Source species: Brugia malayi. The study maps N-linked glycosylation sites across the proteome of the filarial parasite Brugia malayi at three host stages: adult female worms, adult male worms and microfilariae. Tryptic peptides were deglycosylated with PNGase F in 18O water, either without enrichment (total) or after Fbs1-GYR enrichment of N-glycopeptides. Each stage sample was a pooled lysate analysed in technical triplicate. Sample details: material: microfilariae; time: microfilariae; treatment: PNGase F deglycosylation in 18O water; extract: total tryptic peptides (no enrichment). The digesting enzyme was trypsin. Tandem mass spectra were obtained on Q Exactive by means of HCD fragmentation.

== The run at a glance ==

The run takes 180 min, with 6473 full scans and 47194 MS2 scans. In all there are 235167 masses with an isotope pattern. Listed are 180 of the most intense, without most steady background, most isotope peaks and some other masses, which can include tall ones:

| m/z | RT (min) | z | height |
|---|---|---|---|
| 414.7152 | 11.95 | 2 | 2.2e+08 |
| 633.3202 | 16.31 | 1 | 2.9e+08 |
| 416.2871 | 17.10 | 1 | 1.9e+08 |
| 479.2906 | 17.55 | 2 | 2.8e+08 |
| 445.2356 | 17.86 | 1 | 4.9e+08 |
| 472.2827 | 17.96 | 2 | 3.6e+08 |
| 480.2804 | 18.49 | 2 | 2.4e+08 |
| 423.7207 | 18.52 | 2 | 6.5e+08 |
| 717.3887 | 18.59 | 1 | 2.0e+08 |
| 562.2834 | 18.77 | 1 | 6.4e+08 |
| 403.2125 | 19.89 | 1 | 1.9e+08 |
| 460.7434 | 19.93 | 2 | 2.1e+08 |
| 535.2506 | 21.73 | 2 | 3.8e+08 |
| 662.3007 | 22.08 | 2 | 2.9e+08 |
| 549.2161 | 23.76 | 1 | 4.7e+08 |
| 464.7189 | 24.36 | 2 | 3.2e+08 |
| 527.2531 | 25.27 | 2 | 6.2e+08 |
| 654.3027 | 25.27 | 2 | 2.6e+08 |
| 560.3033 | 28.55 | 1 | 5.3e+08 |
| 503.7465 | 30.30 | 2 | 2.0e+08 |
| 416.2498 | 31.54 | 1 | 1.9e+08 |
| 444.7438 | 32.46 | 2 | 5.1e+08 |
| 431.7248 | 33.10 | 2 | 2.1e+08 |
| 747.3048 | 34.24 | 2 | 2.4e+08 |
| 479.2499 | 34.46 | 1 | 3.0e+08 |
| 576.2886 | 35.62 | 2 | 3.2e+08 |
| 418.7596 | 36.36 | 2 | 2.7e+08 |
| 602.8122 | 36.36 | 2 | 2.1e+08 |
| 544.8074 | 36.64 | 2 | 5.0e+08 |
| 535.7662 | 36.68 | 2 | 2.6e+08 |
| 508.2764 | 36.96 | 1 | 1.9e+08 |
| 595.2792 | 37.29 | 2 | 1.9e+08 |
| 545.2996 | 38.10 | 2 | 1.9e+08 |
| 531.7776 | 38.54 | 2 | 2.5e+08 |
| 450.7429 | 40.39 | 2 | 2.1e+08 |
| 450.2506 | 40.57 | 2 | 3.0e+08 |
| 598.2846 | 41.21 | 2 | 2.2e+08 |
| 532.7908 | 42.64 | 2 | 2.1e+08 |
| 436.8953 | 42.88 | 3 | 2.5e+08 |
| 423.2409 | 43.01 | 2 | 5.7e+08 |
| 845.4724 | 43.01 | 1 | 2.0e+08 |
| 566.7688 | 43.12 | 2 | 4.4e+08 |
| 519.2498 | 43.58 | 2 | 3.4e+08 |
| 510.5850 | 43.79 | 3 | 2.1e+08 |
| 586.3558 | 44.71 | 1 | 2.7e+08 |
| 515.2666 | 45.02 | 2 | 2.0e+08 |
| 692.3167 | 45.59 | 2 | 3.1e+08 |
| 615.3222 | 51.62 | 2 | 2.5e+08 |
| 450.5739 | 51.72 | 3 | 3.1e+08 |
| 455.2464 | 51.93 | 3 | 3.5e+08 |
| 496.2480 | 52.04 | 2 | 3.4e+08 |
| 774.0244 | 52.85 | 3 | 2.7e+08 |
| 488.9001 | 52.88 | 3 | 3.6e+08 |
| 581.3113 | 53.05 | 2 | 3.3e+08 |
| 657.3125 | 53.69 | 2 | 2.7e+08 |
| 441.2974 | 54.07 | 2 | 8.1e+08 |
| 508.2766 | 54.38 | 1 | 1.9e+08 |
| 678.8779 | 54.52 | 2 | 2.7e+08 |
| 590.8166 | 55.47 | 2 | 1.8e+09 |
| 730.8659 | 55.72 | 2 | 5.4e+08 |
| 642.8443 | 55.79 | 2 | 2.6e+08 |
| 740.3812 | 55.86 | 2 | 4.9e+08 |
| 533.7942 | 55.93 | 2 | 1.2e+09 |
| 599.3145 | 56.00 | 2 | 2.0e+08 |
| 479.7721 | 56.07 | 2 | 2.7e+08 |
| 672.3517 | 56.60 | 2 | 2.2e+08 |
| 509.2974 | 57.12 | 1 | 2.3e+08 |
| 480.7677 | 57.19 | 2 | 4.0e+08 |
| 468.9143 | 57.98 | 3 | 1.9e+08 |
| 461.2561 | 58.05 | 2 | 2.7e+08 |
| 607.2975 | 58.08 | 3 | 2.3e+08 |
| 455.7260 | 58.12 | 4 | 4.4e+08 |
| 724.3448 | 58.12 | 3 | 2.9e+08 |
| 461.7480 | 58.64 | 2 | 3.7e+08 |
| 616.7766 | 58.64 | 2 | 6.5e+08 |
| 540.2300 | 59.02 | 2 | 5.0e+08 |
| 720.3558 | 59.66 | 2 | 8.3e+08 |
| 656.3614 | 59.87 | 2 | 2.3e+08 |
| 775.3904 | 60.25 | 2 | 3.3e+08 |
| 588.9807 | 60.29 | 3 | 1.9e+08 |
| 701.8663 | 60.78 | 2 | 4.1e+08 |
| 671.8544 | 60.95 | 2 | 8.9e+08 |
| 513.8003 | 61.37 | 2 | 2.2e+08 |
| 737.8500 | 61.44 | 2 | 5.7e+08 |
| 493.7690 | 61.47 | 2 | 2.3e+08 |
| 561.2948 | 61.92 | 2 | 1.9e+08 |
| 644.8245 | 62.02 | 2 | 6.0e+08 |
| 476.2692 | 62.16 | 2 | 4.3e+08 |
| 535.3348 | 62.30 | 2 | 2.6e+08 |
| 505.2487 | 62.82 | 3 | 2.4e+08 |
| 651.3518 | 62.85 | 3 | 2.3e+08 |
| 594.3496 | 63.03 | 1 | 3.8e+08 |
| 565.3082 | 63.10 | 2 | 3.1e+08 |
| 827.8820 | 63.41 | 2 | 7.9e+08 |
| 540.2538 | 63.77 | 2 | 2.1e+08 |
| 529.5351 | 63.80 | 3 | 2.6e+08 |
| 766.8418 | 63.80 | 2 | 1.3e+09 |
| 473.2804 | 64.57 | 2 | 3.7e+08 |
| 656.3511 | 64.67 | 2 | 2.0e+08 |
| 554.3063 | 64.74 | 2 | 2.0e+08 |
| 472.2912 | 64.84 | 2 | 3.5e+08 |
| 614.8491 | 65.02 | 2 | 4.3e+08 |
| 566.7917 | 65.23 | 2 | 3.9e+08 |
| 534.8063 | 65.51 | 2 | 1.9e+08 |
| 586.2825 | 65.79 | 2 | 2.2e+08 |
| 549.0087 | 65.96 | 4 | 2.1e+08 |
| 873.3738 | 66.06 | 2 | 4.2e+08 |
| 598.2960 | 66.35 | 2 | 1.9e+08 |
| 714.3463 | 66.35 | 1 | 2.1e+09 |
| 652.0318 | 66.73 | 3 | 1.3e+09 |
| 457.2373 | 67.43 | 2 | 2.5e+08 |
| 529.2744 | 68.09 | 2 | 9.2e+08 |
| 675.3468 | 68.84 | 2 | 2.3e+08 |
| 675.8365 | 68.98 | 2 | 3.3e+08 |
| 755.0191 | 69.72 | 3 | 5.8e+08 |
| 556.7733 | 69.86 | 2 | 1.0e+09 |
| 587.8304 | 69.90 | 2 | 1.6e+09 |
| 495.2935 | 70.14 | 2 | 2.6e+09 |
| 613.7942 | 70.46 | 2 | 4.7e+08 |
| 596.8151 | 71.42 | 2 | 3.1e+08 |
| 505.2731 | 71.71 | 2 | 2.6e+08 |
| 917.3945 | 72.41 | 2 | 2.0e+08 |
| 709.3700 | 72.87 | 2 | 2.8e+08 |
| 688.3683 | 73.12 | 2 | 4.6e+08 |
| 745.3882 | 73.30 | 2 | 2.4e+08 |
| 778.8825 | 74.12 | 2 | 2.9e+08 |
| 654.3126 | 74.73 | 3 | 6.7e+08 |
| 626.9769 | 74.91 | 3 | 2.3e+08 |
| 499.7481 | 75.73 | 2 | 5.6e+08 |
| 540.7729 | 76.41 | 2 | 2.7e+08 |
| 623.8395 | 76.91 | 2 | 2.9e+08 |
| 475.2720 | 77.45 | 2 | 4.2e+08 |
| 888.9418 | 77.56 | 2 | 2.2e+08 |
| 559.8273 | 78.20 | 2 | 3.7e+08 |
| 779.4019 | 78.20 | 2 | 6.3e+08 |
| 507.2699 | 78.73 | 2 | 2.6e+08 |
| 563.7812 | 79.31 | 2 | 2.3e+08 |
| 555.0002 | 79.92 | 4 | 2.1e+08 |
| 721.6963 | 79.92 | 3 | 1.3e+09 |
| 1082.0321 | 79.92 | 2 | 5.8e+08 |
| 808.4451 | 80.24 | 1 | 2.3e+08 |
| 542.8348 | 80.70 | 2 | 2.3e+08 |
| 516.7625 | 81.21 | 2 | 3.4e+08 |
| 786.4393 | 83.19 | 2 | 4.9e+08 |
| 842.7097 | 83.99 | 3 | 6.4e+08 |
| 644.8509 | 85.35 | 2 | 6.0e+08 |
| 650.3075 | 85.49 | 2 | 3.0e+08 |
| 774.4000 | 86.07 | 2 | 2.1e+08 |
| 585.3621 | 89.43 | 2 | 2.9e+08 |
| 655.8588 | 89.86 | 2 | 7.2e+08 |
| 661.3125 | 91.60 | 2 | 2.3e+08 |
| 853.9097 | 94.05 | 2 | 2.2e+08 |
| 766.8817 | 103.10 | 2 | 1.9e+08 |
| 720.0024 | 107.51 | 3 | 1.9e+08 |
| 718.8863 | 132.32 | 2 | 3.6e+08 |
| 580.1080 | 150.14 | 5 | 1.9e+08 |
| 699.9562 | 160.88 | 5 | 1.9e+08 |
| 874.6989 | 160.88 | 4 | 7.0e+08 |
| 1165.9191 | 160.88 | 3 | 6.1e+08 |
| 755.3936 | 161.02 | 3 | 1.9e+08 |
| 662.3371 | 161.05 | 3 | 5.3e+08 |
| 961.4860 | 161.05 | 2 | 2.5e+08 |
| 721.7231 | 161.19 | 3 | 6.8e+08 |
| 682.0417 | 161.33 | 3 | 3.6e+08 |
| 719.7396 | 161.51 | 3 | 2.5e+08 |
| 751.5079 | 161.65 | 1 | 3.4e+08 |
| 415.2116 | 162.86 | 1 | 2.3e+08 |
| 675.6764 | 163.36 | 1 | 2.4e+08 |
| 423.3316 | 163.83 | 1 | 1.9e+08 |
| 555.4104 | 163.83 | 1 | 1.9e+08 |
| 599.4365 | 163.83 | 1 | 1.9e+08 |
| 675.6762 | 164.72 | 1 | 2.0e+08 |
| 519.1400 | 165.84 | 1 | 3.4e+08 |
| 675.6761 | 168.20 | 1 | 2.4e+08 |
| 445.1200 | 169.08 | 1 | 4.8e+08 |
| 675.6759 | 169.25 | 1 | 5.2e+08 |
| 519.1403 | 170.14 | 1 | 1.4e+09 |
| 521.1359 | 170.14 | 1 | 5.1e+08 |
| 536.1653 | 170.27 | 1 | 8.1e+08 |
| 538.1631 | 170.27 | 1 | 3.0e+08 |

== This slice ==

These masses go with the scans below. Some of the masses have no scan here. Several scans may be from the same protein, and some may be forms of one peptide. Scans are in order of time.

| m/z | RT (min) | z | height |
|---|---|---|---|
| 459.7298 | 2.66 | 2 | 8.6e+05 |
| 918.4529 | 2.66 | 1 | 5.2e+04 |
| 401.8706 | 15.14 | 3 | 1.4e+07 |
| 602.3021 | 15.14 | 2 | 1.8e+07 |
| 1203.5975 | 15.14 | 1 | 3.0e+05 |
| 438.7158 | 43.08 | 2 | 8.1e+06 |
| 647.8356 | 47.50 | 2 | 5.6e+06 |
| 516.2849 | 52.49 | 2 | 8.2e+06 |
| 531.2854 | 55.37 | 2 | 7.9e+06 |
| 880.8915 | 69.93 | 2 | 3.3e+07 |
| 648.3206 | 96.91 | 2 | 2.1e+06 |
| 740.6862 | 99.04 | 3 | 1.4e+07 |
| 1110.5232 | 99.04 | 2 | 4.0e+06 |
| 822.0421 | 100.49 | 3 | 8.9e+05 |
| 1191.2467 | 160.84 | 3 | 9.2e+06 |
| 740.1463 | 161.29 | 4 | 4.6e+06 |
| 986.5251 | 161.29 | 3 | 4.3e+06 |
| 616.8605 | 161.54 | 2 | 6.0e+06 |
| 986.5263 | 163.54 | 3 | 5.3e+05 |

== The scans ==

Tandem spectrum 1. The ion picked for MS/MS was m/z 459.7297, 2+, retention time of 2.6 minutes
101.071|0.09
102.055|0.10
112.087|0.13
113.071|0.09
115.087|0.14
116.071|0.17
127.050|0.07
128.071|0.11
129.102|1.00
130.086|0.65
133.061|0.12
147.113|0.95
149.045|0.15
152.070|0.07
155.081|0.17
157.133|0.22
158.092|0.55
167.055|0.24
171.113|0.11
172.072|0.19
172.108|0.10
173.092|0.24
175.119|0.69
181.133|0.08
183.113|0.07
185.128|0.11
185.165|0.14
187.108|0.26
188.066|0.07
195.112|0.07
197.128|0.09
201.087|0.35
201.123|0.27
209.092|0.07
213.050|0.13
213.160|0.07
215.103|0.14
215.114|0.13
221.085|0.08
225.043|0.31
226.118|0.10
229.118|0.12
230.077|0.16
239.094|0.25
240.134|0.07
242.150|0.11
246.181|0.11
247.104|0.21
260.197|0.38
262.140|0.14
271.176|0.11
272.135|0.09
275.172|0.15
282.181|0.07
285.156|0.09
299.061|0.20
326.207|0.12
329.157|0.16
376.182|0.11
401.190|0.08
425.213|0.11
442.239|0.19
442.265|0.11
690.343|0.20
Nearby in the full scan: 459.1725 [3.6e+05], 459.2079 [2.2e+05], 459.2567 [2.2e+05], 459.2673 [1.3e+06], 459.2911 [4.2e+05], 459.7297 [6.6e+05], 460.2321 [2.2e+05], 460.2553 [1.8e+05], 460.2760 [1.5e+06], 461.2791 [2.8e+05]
Fragment matches:
y1 +K: 147.113
y2 +D: 262.140
y3 +N: 376.182
y6 +ADK: 690.343
b2 +VE: 229.118
y1-H2O: 129.102
y1-NH3: 130.086
y7-H2O^2: 401.190
a2: 201.123
Imm-E: 102.055
Peptide call: VEADKNDK, probability 95%

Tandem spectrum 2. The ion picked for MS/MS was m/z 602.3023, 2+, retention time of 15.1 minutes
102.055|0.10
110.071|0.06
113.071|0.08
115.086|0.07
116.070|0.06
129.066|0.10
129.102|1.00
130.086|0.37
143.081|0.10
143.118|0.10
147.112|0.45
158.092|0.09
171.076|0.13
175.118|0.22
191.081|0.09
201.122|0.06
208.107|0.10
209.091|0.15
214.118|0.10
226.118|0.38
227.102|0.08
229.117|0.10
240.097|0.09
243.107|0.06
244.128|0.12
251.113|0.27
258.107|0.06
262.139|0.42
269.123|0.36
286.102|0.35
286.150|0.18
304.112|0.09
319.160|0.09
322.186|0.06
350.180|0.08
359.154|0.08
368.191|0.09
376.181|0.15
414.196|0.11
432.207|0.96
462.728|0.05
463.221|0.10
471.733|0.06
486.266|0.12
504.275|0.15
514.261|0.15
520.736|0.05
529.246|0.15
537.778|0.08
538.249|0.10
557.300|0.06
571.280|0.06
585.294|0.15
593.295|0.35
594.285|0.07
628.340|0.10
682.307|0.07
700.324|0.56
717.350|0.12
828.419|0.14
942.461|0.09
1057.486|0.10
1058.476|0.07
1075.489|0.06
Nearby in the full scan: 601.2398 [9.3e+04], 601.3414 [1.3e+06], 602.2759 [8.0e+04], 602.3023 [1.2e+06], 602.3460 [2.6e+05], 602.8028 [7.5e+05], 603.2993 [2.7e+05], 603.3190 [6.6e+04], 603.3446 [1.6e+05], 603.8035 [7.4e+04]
Relative to scan 1, the neutral mass is about 285.15 Da heavier. The peaks in common include that scan's y1, y2 and y3. Moved by the same mass: scan 1's b2 to 514.261 (b4 here).
Fragment matches:
y1 +K: 147.112
y2 +D: 262.139
y3 +N: 376.181
y4 +K: 504.275
y9^2: 537.778
b2 +ER: 286.150
b4 +VE: 514.261
b5 +A: 585.294
b6 +D: 700.324
b7 +K: 828.419
b8 +N: 942.461
b8^2: 471.733
b9 +D: 1057.486
b9^2: 529.246
y1-H2O: 129.102
y1-NH3: 130.086
y2-H2O: 244.128
y3-NH3: 359.154
y4-H2O: 486.266
b2-NH3: 269.123
b3-NH3: 368.191
b6-H2O: 682.307
b8-H2O^2: 462.728
b8-NH3^2: 463.221
b9-NH3^2: 520.736
a1: 102.055
a5: 557.300
precursor-H2O^2: 593.295
int(VE-CO): 201.122
int(VE): 229.117
Peptide call: ERVEADKNDK, probability 99%

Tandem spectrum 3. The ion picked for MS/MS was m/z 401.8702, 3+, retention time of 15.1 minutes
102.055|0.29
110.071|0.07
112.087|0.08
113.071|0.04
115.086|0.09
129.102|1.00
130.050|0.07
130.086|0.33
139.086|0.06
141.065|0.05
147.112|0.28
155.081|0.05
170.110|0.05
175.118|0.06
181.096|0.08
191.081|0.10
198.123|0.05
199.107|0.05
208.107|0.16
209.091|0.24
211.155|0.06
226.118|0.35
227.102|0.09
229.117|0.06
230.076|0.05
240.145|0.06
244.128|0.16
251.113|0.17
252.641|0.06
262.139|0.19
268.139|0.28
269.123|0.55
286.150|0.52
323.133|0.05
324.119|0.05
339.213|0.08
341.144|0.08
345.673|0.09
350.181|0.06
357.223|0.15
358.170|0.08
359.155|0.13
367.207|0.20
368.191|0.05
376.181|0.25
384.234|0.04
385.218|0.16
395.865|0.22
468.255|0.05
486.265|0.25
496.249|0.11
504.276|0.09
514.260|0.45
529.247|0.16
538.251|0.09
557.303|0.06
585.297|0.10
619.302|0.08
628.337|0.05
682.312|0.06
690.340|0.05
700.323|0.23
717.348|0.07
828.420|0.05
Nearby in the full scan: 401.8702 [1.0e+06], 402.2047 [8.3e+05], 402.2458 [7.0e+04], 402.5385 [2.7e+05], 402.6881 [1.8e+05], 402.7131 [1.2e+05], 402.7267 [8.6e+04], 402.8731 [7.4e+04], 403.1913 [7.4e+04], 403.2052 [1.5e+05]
The same neutral mass as scan 2, at another charge and at about the same time. Recurring here: that scan's b5, b6, b7, b9^2, y1, y2, y3 and y4.
Fragment matches:
y1 +K: 147.112
y2 +D: 262.139
y3 +N: 376.181
y4 +K: 504.276
y4^2: 252.641
y5 +D: 619.302
y6 +A: 690.340
y6^2: 345.673
b2 +ER: 286.150
b3 +V: 385.218
b4 +E: 514.260
b5 +A: 585.297
b6 +D: 700.323
b7 +K: 828.420
b9^2 +ND: 529.247
y1-H2O: 129.102
y1-NH3: 130.086
y2-H2O: 244.128
y3-H2O: 358.170
y3-NH3: 359.155
y4-H2O: 486.265
b2-H2O: 268.139
b2-NH3: 269.123
b3-H2O: 367.207
b3-NH3: 368.191
b4-H2O: 496.249
b6-H2O: 682.312
a1: 102.055
a3: 357.223
a5: 557.303
precursor-H2O^3: 395.865
int(VE): 229.117
int(ND): 230.076
Imm-R-NH3: 112.087
Peptide call: ERVEADKNDK, probability 99%

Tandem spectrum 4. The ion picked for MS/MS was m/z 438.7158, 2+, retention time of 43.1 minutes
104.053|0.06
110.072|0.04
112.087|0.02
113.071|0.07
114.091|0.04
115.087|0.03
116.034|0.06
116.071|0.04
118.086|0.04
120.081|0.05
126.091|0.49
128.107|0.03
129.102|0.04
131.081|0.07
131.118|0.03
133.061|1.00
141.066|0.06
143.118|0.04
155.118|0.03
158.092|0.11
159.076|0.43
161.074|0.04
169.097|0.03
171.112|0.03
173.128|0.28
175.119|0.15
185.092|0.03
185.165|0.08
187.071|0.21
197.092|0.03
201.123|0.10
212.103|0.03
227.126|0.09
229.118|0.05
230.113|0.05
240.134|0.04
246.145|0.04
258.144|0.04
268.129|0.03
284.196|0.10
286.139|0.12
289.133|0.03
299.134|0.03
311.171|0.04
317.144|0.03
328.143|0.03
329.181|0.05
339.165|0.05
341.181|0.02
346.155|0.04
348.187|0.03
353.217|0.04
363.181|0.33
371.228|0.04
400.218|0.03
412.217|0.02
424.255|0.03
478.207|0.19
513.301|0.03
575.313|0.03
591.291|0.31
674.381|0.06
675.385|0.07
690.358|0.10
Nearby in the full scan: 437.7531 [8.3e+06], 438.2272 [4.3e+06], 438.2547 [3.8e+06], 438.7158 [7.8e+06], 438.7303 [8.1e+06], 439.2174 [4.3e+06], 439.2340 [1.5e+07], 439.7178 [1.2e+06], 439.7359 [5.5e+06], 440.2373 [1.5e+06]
Fragment matches:
y1 +R: 175.119
y3 +GM: 363.181
y4 +D: 478.207
y5 +I: 591.291
y6 +V: 690.358
b2 +DA: 187.071
b3 +V: 286.139
y1-NH3: 158.092
y2-NH3: 289.133
y3-NH3: 346.155
b3-H2O: 268.129
a2: 159.076
a3: 258.144
int(AVI): 284.196
Imm-M: 104.053
Imm-R-NH3: 112.087
Peptide call: DAVIDGMR, probability 99%

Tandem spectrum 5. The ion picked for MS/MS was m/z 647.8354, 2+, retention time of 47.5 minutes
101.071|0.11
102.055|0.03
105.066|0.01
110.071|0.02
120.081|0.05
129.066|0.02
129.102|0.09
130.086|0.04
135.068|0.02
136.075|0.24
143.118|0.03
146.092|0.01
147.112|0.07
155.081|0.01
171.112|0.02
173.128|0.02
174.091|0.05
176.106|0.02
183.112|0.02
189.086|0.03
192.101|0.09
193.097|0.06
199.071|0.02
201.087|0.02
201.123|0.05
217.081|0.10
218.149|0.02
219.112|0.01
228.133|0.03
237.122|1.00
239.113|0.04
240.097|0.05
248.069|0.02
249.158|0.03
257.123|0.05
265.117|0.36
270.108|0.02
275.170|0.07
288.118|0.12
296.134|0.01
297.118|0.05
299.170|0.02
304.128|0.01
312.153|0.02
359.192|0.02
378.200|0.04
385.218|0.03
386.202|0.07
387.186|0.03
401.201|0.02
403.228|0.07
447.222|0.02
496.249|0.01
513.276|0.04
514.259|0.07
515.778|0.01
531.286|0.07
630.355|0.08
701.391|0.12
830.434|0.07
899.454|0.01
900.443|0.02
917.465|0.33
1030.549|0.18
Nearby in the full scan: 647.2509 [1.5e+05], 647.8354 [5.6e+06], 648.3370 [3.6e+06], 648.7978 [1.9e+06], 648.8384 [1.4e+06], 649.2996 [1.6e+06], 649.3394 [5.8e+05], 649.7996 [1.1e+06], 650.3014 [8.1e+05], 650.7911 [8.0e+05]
Fragment matches:
y1 +K: 147.112
y2 +A: 218.149
y3 +G: 275.170
y4 +Q: 403.228
y5 +Q: 531.286
y6 +V: 630.355
y7 +A: 701.391
y8 +E: 830.434
y9 +S: 917.465
y10 +I: 1030.549
y10^2: 515.778
b2 +TY: 265.117
b3 +I: 378.200
y1-H2O: 129.102
y1-NH3: 130.086
y2-NH3: 201.123
y4-H2O: 385.218
y4-NH3: 386.202
y5-NH3: 514.259
y9-H2O: 899.454
y9-NH3: 900.443
b4-H2O: 447.222
a2: 237.122
int(GA): 129.066
int(AV-CO): 143.118
int(AV): 171.112
int(SE-CO): 189.086
int(SE-H2O): 199.071
int(EA): 201.087
int(SE): 217.081
int(VQ): 228.133
int(QQ): 257.123
int(SEA-H2O): 270.108
int(SEA): 288.118
int(AVQ): 299.170
int(SEAV): 387.186
int(ISEA): 401.201
Imm-Q: 101.071
Imm-E: 102.055
Imm-Y: 136.075
Peptide call: TYISEAVQQGAK, probability 99%

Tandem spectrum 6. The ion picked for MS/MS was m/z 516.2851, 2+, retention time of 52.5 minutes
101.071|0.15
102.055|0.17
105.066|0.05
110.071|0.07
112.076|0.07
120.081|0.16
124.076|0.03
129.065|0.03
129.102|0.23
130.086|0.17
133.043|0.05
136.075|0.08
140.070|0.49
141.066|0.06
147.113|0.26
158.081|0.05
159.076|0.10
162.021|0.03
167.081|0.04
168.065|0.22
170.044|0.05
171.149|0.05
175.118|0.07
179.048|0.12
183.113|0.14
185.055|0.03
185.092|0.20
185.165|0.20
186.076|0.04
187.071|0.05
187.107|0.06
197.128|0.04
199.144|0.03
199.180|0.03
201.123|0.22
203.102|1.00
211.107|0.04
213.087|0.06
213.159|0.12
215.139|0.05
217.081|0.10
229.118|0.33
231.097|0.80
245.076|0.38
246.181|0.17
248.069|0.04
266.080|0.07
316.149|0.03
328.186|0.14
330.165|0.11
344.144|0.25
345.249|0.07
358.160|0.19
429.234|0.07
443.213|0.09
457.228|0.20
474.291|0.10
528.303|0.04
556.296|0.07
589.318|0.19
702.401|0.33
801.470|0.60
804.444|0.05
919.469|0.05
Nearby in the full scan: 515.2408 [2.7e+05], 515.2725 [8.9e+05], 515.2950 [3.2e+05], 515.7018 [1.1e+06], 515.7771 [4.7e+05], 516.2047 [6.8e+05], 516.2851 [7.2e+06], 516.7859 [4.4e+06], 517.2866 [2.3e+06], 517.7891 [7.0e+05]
Fragment matches:
y1 +K: 147.113
y2 +V: 246.181
y3 +V: 345.249
y4 +E: 474.291
y5 +D: 589.318
y6 +I: 702.401
y7 +V: 801.470
b2 +TE: 231.097
b3 +V: 330.165
y1-H2O: 129.102
y1-NH3: 130.086
b2-H2O: 213.087
a2: 203.102
int(VV-CO): 171.149
int(VI-CO): 185.165
int(VV): 199.144
int(EV-CO): 201.123
int(EV-H2O): 211.107
int(VI): 213.159
int(DE-CO): 217.081
int(EV): 229.118
int(DE): 245.076
int(VID): 328.186
int(DEV): 344.144
int(IDE): 358.160
int(DEVV): 443.213
int(EVID): 457.228
Imm-E: 102.055
Peptide call: TEVIDEVVK, probability 99%

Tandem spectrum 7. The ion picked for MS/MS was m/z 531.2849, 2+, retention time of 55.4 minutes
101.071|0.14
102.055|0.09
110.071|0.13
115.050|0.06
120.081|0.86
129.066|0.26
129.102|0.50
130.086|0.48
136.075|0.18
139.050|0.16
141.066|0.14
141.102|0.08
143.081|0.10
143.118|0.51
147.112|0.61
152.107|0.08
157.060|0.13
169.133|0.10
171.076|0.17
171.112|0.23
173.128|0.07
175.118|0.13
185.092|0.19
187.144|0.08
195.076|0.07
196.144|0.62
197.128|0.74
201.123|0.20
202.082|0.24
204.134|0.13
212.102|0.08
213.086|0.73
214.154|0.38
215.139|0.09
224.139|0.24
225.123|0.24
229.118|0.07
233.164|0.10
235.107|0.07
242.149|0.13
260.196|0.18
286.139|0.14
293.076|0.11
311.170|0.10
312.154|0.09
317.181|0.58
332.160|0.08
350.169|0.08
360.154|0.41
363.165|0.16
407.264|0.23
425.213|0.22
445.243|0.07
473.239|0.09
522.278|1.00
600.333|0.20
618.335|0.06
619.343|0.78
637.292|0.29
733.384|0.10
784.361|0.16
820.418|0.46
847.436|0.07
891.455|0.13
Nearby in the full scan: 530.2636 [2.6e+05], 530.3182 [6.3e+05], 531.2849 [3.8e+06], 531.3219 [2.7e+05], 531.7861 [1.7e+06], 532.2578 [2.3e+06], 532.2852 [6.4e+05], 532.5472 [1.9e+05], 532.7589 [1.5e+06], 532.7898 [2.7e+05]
Fragment matches:
y1 +K: 147.112
y2 +L: 260.196
y3 +F: 407.264
y5 +PD: 619.343
y6 +N: 733.384
y7 +S: 820.418
b2 +QL: 242.149
y1-H2O: 129.102
y1-NH3: 130.086
b2-H2O: 224.139
b2-NH3: 225.123
b3-H2O: 311.170
b3-NH3: 312.154
b4-H2O: 425.213
b6-H2O: 637.292
b7-H2O: 784.361
a1: 101.071
a2: 214.154
precursor-H2O^2: 522.278
int(LS-CO): 173.128
int(PD-CO): 185.092
int(LS): 201.123
int(SN): 202.082
int(NP): 212.102
int(PD): 213.086
int(PDF): 360.154
int(PDFL): 473.239
Imm-F: 120.081
Peptide call: QLSNPDFLK, probability 99%

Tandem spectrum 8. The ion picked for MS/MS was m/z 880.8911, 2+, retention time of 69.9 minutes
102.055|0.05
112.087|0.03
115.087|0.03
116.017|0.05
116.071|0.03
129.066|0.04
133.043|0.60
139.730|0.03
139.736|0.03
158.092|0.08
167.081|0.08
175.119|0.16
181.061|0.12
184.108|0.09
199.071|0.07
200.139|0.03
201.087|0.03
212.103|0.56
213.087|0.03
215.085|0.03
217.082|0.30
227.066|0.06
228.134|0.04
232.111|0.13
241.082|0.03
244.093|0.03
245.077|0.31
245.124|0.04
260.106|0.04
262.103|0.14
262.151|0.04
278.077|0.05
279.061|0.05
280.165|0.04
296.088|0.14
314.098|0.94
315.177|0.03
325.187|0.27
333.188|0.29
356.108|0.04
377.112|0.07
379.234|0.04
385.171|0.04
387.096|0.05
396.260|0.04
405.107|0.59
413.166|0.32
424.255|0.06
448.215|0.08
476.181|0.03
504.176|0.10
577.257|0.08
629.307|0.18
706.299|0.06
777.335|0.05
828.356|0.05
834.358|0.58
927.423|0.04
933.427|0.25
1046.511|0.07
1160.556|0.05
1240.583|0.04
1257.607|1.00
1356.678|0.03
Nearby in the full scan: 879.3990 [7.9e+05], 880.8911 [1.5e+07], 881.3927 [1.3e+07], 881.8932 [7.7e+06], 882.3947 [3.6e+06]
Fragment matches:
y1 +R: 175.119
y2 +S: 262.151
y3 +A: 333.188
y4 +D: 448.215
y5 +E: 577.257
y6 +E: 706.299
y7 +A: 777.335
y8 +G: 834.358
y9 +V: 933.427
y10 +L: 1046.511
y11 +N: 1160.556
y12 +P: 1257.607
y12^2: 629.307
y13 +V: 1356.678
b2 +DE: 245.077
b3 +C[+57.0215]: 405.107
b4 +V: 504.176
b7 +PNL: 828.356
b8 +V: 927.423
y1-NH3: 158.092
y2-NH3: 245.124
y3-H2O: 315.177
y12-NH3: 1240.583
b2-H2O: 227.066
b3-H2O: 387.096
a2: 217.082
a3: 377.112
a4: 476.181
int(GA): 129.066
int(PN-CO): 184.108
int(NL-CO): 200.139
int(AE): 201.087
int(PN): 212.103
int(NL): 228.134
int(C[+57.0215]V-CO): 232.111
int(C[+57.0215]V): 260.106
int(PNL): 325.187
int(VPNL): 424.255
Imm-E: 102.055
Imm-R-NH3: 112.087
Imm-C(cam): 133.043
Peptide call: DEC[+57.0215]VPNLVGAEEDASR, probability 99%

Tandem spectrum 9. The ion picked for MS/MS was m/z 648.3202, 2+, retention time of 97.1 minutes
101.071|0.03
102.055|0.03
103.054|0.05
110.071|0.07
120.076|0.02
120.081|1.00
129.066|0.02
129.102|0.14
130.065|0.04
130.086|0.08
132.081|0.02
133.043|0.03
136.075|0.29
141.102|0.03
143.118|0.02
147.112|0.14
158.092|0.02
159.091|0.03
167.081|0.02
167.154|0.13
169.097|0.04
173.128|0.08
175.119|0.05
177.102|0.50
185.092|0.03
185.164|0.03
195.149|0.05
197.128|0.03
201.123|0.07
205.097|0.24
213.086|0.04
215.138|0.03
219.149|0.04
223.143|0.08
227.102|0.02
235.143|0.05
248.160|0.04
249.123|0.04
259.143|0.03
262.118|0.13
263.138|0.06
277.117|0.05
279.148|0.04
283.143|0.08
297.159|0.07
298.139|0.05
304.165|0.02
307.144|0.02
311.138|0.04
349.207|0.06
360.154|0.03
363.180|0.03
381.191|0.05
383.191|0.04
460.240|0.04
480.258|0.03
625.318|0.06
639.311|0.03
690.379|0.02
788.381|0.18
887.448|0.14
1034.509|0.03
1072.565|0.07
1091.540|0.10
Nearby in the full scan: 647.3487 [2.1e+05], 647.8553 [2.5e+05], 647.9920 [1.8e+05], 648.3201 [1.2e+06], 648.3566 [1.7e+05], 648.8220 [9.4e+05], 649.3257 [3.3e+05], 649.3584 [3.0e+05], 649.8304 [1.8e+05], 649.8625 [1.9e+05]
Fragment matches:
y1 +K: 147.112
y2 +T: 248.160
y3 +T: 349.207
y5 +FE: 625.318
y6 +Y: 788.381
y7 +V: 887.448
y8 +F: 1034.509
y9 +G: 1091.540
b2 +GF: 205.097
b3 +G: 262.118
y1-H2O: 129.102
y1-NH3: 130.086
y4-H2O: 460.240
a2: 177.102
precursor-H2O^2: 639.311
int(VY-CO): 235.143
int(FE-CO): 249.123
int(VY): 263.138
int(FE): 277.117
int(YF-CO): 283.143
int(GFV): 304.165
int(YF): 311.138
Imm-E: 102.055
Imm-F: 120.081
Imm-Y: 136.075
Peptide call: GFGFVYFETTK, probability 99%

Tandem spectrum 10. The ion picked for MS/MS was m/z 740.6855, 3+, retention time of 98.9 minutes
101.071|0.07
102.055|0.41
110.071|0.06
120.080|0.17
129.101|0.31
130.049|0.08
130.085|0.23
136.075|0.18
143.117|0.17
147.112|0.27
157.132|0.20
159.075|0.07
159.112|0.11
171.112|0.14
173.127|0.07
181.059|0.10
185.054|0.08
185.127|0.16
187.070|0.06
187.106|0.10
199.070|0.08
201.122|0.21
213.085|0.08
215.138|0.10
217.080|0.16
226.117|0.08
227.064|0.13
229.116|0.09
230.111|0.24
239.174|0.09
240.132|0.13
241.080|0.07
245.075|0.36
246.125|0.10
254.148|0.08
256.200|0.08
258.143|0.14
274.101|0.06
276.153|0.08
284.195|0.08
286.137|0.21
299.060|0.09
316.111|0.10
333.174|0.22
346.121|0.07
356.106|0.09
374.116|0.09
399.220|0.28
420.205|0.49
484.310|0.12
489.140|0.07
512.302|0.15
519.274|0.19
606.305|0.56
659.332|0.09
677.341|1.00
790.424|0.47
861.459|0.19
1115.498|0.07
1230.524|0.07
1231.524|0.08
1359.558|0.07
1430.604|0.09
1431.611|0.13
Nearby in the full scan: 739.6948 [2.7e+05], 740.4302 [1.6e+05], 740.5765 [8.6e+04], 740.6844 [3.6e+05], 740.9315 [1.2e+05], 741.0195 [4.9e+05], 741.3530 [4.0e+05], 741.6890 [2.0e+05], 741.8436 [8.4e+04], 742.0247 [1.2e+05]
Fragment matches:
y1 +K: 147.112
y2 +E: 276.153
y3 +G: 333.174
y4 +S: 420.205
y5 +V: 519.274
y6 +S: 606.305
y7 +A: 677.341
y8 +I: 790.424
y9 +A: 861.459
b2 +LG: 171.112
b3 +L: 284.195
b4 +D: 399.220
b5 +I: 512.302
b10: 1115.498
b11 +D: 1230.524
b12 +E: 1359.558
b13 +A: 1430.604
y1-H2O: 129.101
y1-NH3: 130.085
y2-H2O: 258.143
y7-H2O: 659.332
a2: 143.117
a3: 256.200
a5: 484.310
int(AI-CO): 157.132
int(AS): 159.075
int(SV-CO): 159.112
int(AI): 185.127
int(GE): 187.070
int(SV): 187.106
int(LD-CO): 201.122
int(IT): 215.138
int(ED-CO): 217.080
int(ED-H2O): 227.064
int(LD): 229.116
int(ED): 245.075
int(SGE): 274.101
int(GLD): 286.137
int(DEA): 316.111
int(TED): 346.121
int(EDE-H2O): 356.106
int(EDE): 374.116
int(DEED): 489.140
Imm-E: 102.055
b11+i: 1231.524
b13+i: 1431.611
Peptide call: LGLDITEDEEDEAIASVSGEK, probability 99%

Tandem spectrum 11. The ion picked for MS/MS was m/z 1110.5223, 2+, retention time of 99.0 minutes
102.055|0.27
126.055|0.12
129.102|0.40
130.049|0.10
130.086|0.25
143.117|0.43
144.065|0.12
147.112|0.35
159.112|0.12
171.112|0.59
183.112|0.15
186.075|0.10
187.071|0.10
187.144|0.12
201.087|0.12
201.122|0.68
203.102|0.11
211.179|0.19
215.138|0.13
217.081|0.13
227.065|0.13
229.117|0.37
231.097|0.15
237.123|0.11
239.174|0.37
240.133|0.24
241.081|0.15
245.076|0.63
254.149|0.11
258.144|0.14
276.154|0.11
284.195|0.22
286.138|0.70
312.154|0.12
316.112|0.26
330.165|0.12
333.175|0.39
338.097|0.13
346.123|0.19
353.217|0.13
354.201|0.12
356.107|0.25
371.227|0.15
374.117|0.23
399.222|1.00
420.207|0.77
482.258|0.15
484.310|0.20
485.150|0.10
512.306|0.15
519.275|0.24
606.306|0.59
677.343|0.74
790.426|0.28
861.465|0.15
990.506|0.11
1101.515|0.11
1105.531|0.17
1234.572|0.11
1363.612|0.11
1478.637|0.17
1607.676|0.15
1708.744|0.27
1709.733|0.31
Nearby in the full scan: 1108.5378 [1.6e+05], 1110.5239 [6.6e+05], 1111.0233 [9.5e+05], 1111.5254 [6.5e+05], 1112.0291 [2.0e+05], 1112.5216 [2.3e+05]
Same neutral mass as scan 10, at another charge and at about the same time. The peaks in common include that scan's y2, y3, y4, y5, y6, y7, y8 and y9.
Fragment matches:
y1 +K: 147.112
y2 +E: 276.154
y3 +G: 333.175
y4 +S: 420.207
y5 +V: 519.275
y6 +S: 606.306
y7 +A: 677.343
y8 +I: 790.426
y9 +A: 861.465
y10 +E: 990.506
y11 +D: 1105.531
y12 +E: 1234.572
y13 +E: 1363.612
y14 +D: 1478.637
y15 +E: 1607.676
y16 +T: 1708.744
b2 +LG: 171.112
b3 +L: 284.195
b4 +D: 399.222
b5 +I: 512.306
y1-H2O: 129.102
y1-NH3: 130.086
y2-H2O: 258.144
a2: 143.117
a4: 371.227
a5: 484.310
precursor-H2O^2: 1101.515
int(GE): 187.071
int(IT-CO): 187.144
int(EA): 201.087
int(LD-CO): 201.122
int(TE-CO): 203.102
int(IT): 215.138
int(ED-CO): 217.081
int(ED-H2O): 227.065
int(LD): 229.117
int(TE): 231.097
int(ED): 245.076
int(GLD): 286.138
int(DIT-H2O): 312.154
int(DEA): 316.112
int(DIT): 330.165
int(TED): 346.123
int(EDE-H2O): 356.107
int(EDE): 374.117
Imm-E: 102.055
y16+i: 1709.733
Peptide call: LGLDITEDEEDEAIASVSGEK, probability 99%

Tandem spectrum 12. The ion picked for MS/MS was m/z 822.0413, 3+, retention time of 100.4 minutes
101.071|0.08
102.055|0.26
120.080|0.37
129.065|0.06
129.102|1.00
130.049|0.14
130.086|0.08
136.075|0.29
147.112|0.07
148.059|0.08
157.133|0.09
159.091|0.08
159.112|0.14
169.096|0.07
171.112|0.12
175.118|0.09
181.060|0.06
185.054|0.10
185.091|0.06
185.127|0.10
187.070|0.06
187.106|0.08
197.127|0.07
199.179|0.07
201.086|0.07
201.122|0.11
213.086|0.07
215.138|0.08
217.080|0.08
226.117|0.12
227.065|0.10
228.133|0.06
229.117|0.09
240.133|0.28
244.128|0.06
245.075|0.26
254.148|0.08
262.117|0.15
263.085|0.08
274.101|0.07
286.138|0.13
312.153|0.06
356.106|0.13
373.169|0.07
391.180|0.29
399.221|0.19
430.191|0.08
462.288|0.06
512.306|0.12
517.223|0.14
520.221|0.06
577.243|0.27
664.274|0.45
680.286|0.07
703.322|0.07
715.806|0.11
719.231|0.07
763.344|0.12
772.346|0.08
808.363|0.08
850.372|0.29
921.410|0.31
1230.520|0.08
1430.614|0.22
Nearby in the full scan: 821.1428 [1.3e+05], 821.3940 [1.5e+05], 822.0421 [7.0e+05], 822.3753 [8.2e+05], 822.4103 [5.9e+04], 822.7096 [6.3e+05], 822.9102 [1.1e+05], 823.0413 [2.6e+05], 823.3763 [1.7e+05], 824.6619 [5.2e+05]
Relative to scan 10, the neutral mass is about 244.07 Da heavier. Shared peaks include scan 10's b2, b4, b5, b11 and b13. Shifted by that mass: that scan's y1 to 391.180 (y3 here), y2 to 520.221 (y4 here), y3 to 577.243 (y5 here), y4 to 664.274 (y6 here), y5 to 763.344 (y7 here).
Fragment matches:
y1 +E: 148.059
y2 +D: 263.085
y3 +K: 391.180
y4 +E: 520.221
y5 +G: 577.243
y6 +S: 664.274
y7 +V: 763.344
y8 +S: 850.372
y9 +A: 921.410
b2 +LG: 171.112
b4 +LD: 399.221
b5 +I: 512.306
b11: 1230.520
b13 +EA: 1430.614
y1-H2O: 130.049
y2-H2O: 245.075
y3-H2O: 373.169
int(VSG-H2O): 226.117
int(VSG): 244.128
int(SGE): 274.101
int(GLD): 286.138
int(GEKD): 430.191
Imm-E: 102.055
Peptide call: LGLDITEDEEDEAIASVSGEKDE, probability 98%

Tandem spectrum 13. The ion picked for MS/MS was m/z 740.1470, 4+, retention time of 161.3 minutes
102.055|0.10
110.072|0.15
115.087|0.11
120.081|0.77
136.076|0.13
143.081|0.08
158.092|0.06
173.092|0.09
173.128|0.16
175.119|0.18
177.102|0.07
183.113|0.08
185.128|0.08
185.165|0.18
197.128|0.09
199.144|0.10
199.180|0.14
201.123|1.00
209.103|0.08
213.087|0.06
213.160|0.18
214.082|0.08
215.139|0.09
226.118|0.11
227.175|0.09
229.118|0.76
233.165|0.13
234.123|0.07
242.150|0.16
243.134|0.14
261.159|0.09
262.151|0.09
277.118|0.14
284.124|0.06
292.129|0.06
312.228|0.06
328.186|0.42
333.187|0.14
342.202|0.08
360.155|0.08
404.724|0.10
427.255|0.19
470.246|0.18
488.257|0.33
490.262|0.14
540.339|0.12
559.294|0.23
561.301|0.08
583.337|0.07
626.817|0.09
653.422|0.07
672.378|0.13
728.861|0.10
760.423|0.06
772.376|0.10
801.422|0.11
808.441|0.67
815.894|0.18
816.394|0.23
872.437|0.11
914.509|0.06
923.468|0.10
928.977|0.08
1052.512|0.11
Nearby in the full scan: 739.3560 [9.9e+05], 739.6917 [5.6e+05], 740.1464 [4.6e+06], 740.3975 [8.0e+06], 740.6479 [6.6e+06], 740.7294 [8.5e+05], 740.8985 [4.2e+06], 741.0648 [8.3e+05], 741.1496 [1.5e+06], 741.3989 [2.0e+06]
Fragment matches:
y1 +R: 175.119
y2 +S: 262.151
y3 +A: 333.187
y4 +H: 470.246
y7 +PQL: 808.441
y7^2: 404.724
y8 +D: 923.468
y9 +E: 1052.512
y11^2 +SL: 626.817
y13^2 +GF: 728.861
y14^2 +S: 772.376
y15^2 +S: 815.894
y16^2 +L: 872.437
y17^2 +L: 928.977
b2 +DL: 229.118
b3 +V: 328.186
b4 +V: 427.255
b5 +L: 540.339
b6 +L: 653.422
y1-NH3: 158.092
a2: 201.123
int(TA): 173.092
int(AL): 185.128
int(LV-CO): 185.165
int(VV): 199.144
int(LL-CO): 199.180
int(HA): 209.103
int(DP): 213.087
int(LV): 213.160
int(LE-CO): 215.139
int(PQ): 226.118
int(LL): 227.175
int(LF-CO): 233.165
int(QL): 242.150
int(LE): 243.134
int(LF): 261.159
int(FE): 277.118
int(SGF): 292.129
int(LVV): 312.228
Imm-E: 102.055
Imm-H: 110.072
Imm-F: 120.081
y15^2+i: 816.394
Peptide call: DLVVLLFETALLSSGFSLEDPQLHASR, probability 99%

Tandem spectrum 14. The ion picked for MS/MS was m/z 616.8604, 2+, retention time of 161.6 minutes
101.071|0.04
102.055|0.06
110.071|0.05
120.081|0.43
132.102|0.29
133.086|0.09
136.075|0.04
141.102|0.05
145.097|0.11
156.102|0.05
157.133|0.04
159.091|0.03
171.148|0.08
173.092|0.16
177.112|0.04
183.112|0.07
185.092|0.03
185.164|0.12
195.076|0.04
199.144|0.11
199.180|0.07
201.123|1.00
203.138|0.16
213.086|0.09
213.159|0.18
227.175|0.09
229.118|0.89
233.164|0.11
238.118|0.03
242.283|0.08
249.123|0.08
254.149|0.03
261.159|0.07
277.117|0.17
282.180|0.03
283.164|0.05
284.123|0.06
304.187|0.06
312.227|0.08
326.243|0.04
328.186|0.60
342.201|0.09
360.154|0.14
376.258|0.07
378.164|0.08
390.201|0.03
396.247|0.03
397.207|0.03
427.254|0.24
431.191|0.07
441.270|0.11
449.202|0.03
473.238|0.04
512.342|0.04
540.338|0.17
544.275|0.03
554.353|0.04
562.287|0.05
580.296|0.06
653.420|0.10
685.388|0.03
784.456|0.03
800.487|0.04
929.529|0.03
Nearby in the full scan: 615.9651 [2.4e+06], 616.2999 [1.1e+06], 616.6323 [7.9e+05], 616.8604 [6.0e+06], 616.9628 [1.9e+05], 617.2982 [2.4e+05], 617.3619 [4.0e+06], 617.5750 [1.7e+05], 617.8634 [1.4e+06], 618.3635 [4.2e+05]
Compared with scan 13, the neutral mass is about 1724.85 Da lighter. Recurring here: that scan's b2, b3, b4, b5 and b6.
Fragment matches:
y1 +L: 132.102
y2 +A: 203.138
y3 +T: 304.187
y5 +FE: 580.296
b2 +DL: 229.118
b3 +V: 328.186
b4 +V: 427.254
b5 +L: 540.338
b6 +L: 653.420
b7 +F: 800.487
b8 +E: 929.529
y5-H2O: 562.287
a2: 201.123
a5: 512.342
int(TA-CO): 145.097
int(VV-CO): 171.148
int(TA): 173.092
int(LV-CO): 185.164
int(VV): 199.144
int(LL-CO): 199.180
int(LV): 213.159
int(LL): 227.175
int(LF-CO): 233.164
int(FE-CO): 249.123
int(LF): 261.159
int(FE): 277.117
int(LVV): 312.227
int(VLL): 326.243
int(FET-H2O): 360.154
int(FET): 378.164
int(LFE): 390.201
int(FETA): 449.202
Imm-E: 102.055
Imm-F: 120.081
Peptide call: DLVVLLFETAL, probability 99%

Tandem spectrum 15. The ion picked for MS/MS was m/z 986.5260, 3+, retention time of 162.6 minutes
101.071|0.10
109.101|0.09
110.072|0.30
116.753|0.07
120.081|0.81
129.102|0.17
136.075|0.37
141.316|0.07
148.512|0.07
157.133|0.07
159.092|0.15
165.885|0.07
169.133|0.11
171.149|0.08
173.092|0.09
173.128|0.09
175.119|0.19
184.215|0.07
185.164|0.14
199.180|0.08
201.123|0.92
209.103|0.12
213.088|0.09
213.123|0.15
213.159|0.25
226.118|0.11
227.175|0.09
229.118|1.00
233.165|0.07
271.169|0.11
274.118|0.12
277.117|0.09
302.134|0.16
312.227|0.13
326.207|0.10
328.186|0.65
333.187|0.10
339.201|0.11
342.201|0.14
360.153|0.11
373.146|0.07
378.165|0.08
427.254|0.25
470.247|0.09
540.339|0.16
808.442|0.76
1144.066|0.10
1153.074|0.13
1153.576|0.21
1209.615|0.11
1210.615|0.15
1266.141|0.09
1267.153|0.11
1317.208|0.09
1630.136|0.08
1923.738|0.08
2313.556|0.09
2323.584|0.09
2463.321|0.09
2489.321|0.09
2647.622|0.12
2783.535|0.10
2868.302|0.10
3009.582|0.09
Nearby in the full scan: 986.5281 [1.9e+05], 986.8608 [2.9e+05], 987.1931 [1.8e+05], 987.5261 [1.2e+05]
The same neutral mass as scan 13, at another charge. Shared peaks include that scan's b2, b3, b4, b5, y1, y3, y4 and y7.
Fragment matches:
y1 +R: 175.119
y3 +AS: 333.187
y4 +H: 470.247
y7 +PQL: 808.442
y21^2: 1153.074
y22^2 +L: 1209.615
b2 +DL: 229.118
b3 +V: 328.186
b4 +V: 427.254
b5 +L: 540.339
y21-H2O^2: 1144.066
a2: 201.123
int(TA): 173.092
int(LV-CO): 185.164
int(LL-CO): 199.180
int(HA): 209.103
int(DP): 213.088
int(LV): 213.159
int(PQ): 226.118
int(LL): 227.175
int(FE): 277.117
int(ETA): 302.134
int(LVV): 312.227
int(PQL): 339.201
int(FET-H2O): 360.153
int(FET): 378.165
Imm-Q: 101.071
Imm-H: 110.072
Imm-F: 120.081
y21^2+i: 1153.576
Peptide call: DLVVLLFETALLSSGFSLEDPQLHASR, probability 90%

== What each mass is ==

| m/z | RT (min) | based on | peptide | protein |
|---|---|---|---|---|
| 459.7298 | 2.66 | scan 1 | VEADKNDK | bma-hsp-90 |
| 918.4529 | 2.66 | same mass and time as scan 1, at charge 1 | VEADKNDK | bma-hsp-90 |
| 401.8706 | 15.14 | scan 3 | ERVEADKNDK | bma-hsp-90 |
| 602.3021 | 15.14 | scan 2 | ERVEADKNDK | bma-hsp-90 |
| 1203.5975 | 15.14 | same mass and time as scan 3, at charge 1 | ERVEADKNDK | bma-hsp-90 |
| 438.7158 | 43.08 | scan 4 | DAVIDGMR | Bm2855, isoform a (A0A0J9XKN9) |
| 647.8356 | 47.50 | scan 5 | TYISEAVQQGAK | Bma-alh-11 |
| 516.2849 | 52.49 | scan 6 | TEVIDEVVK | Bma-alh-11 |
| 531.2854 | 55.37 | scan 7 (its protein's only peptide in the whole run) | QLSNPDFLK | Bm3228 (A0A0K0J9D8) (rests on one peptide) |
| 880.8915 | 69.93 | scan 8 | DEC[+57.0215]VPNLVGAEEDASR | bma-hsp-90 |
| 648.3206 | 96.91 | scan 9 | GFGFVYFETTK | Bm2855, isoform a (A0A0J9XKN9) |
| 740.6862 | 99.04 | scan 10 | LGLDITEDEEDEAIASVSGEK | bma-hsp-90 |
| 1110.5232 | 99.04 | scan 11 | LGLDITEDEEDEAIASVSGEK | bma-hsp-90 |
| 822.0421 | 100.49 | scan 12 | LGLDITEDEEDEAIASVSGEKDE | bma-hsp-90 |
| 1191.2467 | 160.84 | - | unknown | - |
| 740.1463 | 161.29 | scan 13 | DLVVLLFETALLSSGFSLEDPQLHASR | bma-hsp-90 |
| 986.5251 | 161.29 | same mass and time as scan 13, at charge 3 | DLVVLLFETALLSSGFSLEDPQLHASR | bma-hsp-90 |
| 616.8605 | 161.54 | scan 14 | DLVVLLFETAL | bma-hsp-90 |
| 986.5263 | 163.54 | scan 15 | DLVVLLFETALLSSGFSLEDPQLHASR | bma-hsp-90 |

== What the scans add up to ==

- Scans 1, 2, 3, 8, 10, 11, 12, 13, 14 and 15: 7 peptides of Heat shock protein 90 (bma-hsp-90, A0A0H5S7Y7). These scans cover residues 630-639, 643-669 and 676-712 of its 717 residues.
- Scans 4 and 9: 2 peptides of Bm2855, isoform a (Bm2855, A0A0J9XKN9). These scans cover residues 201-211 and 222-229 of its 242 residues.
- Scans 5 and 6: 2 peptides of Aldedh domain-containing protein (Bma-alh-11, A0A4E9F583). These scans cover residues 249-257 and 544-555 of its 697 residues.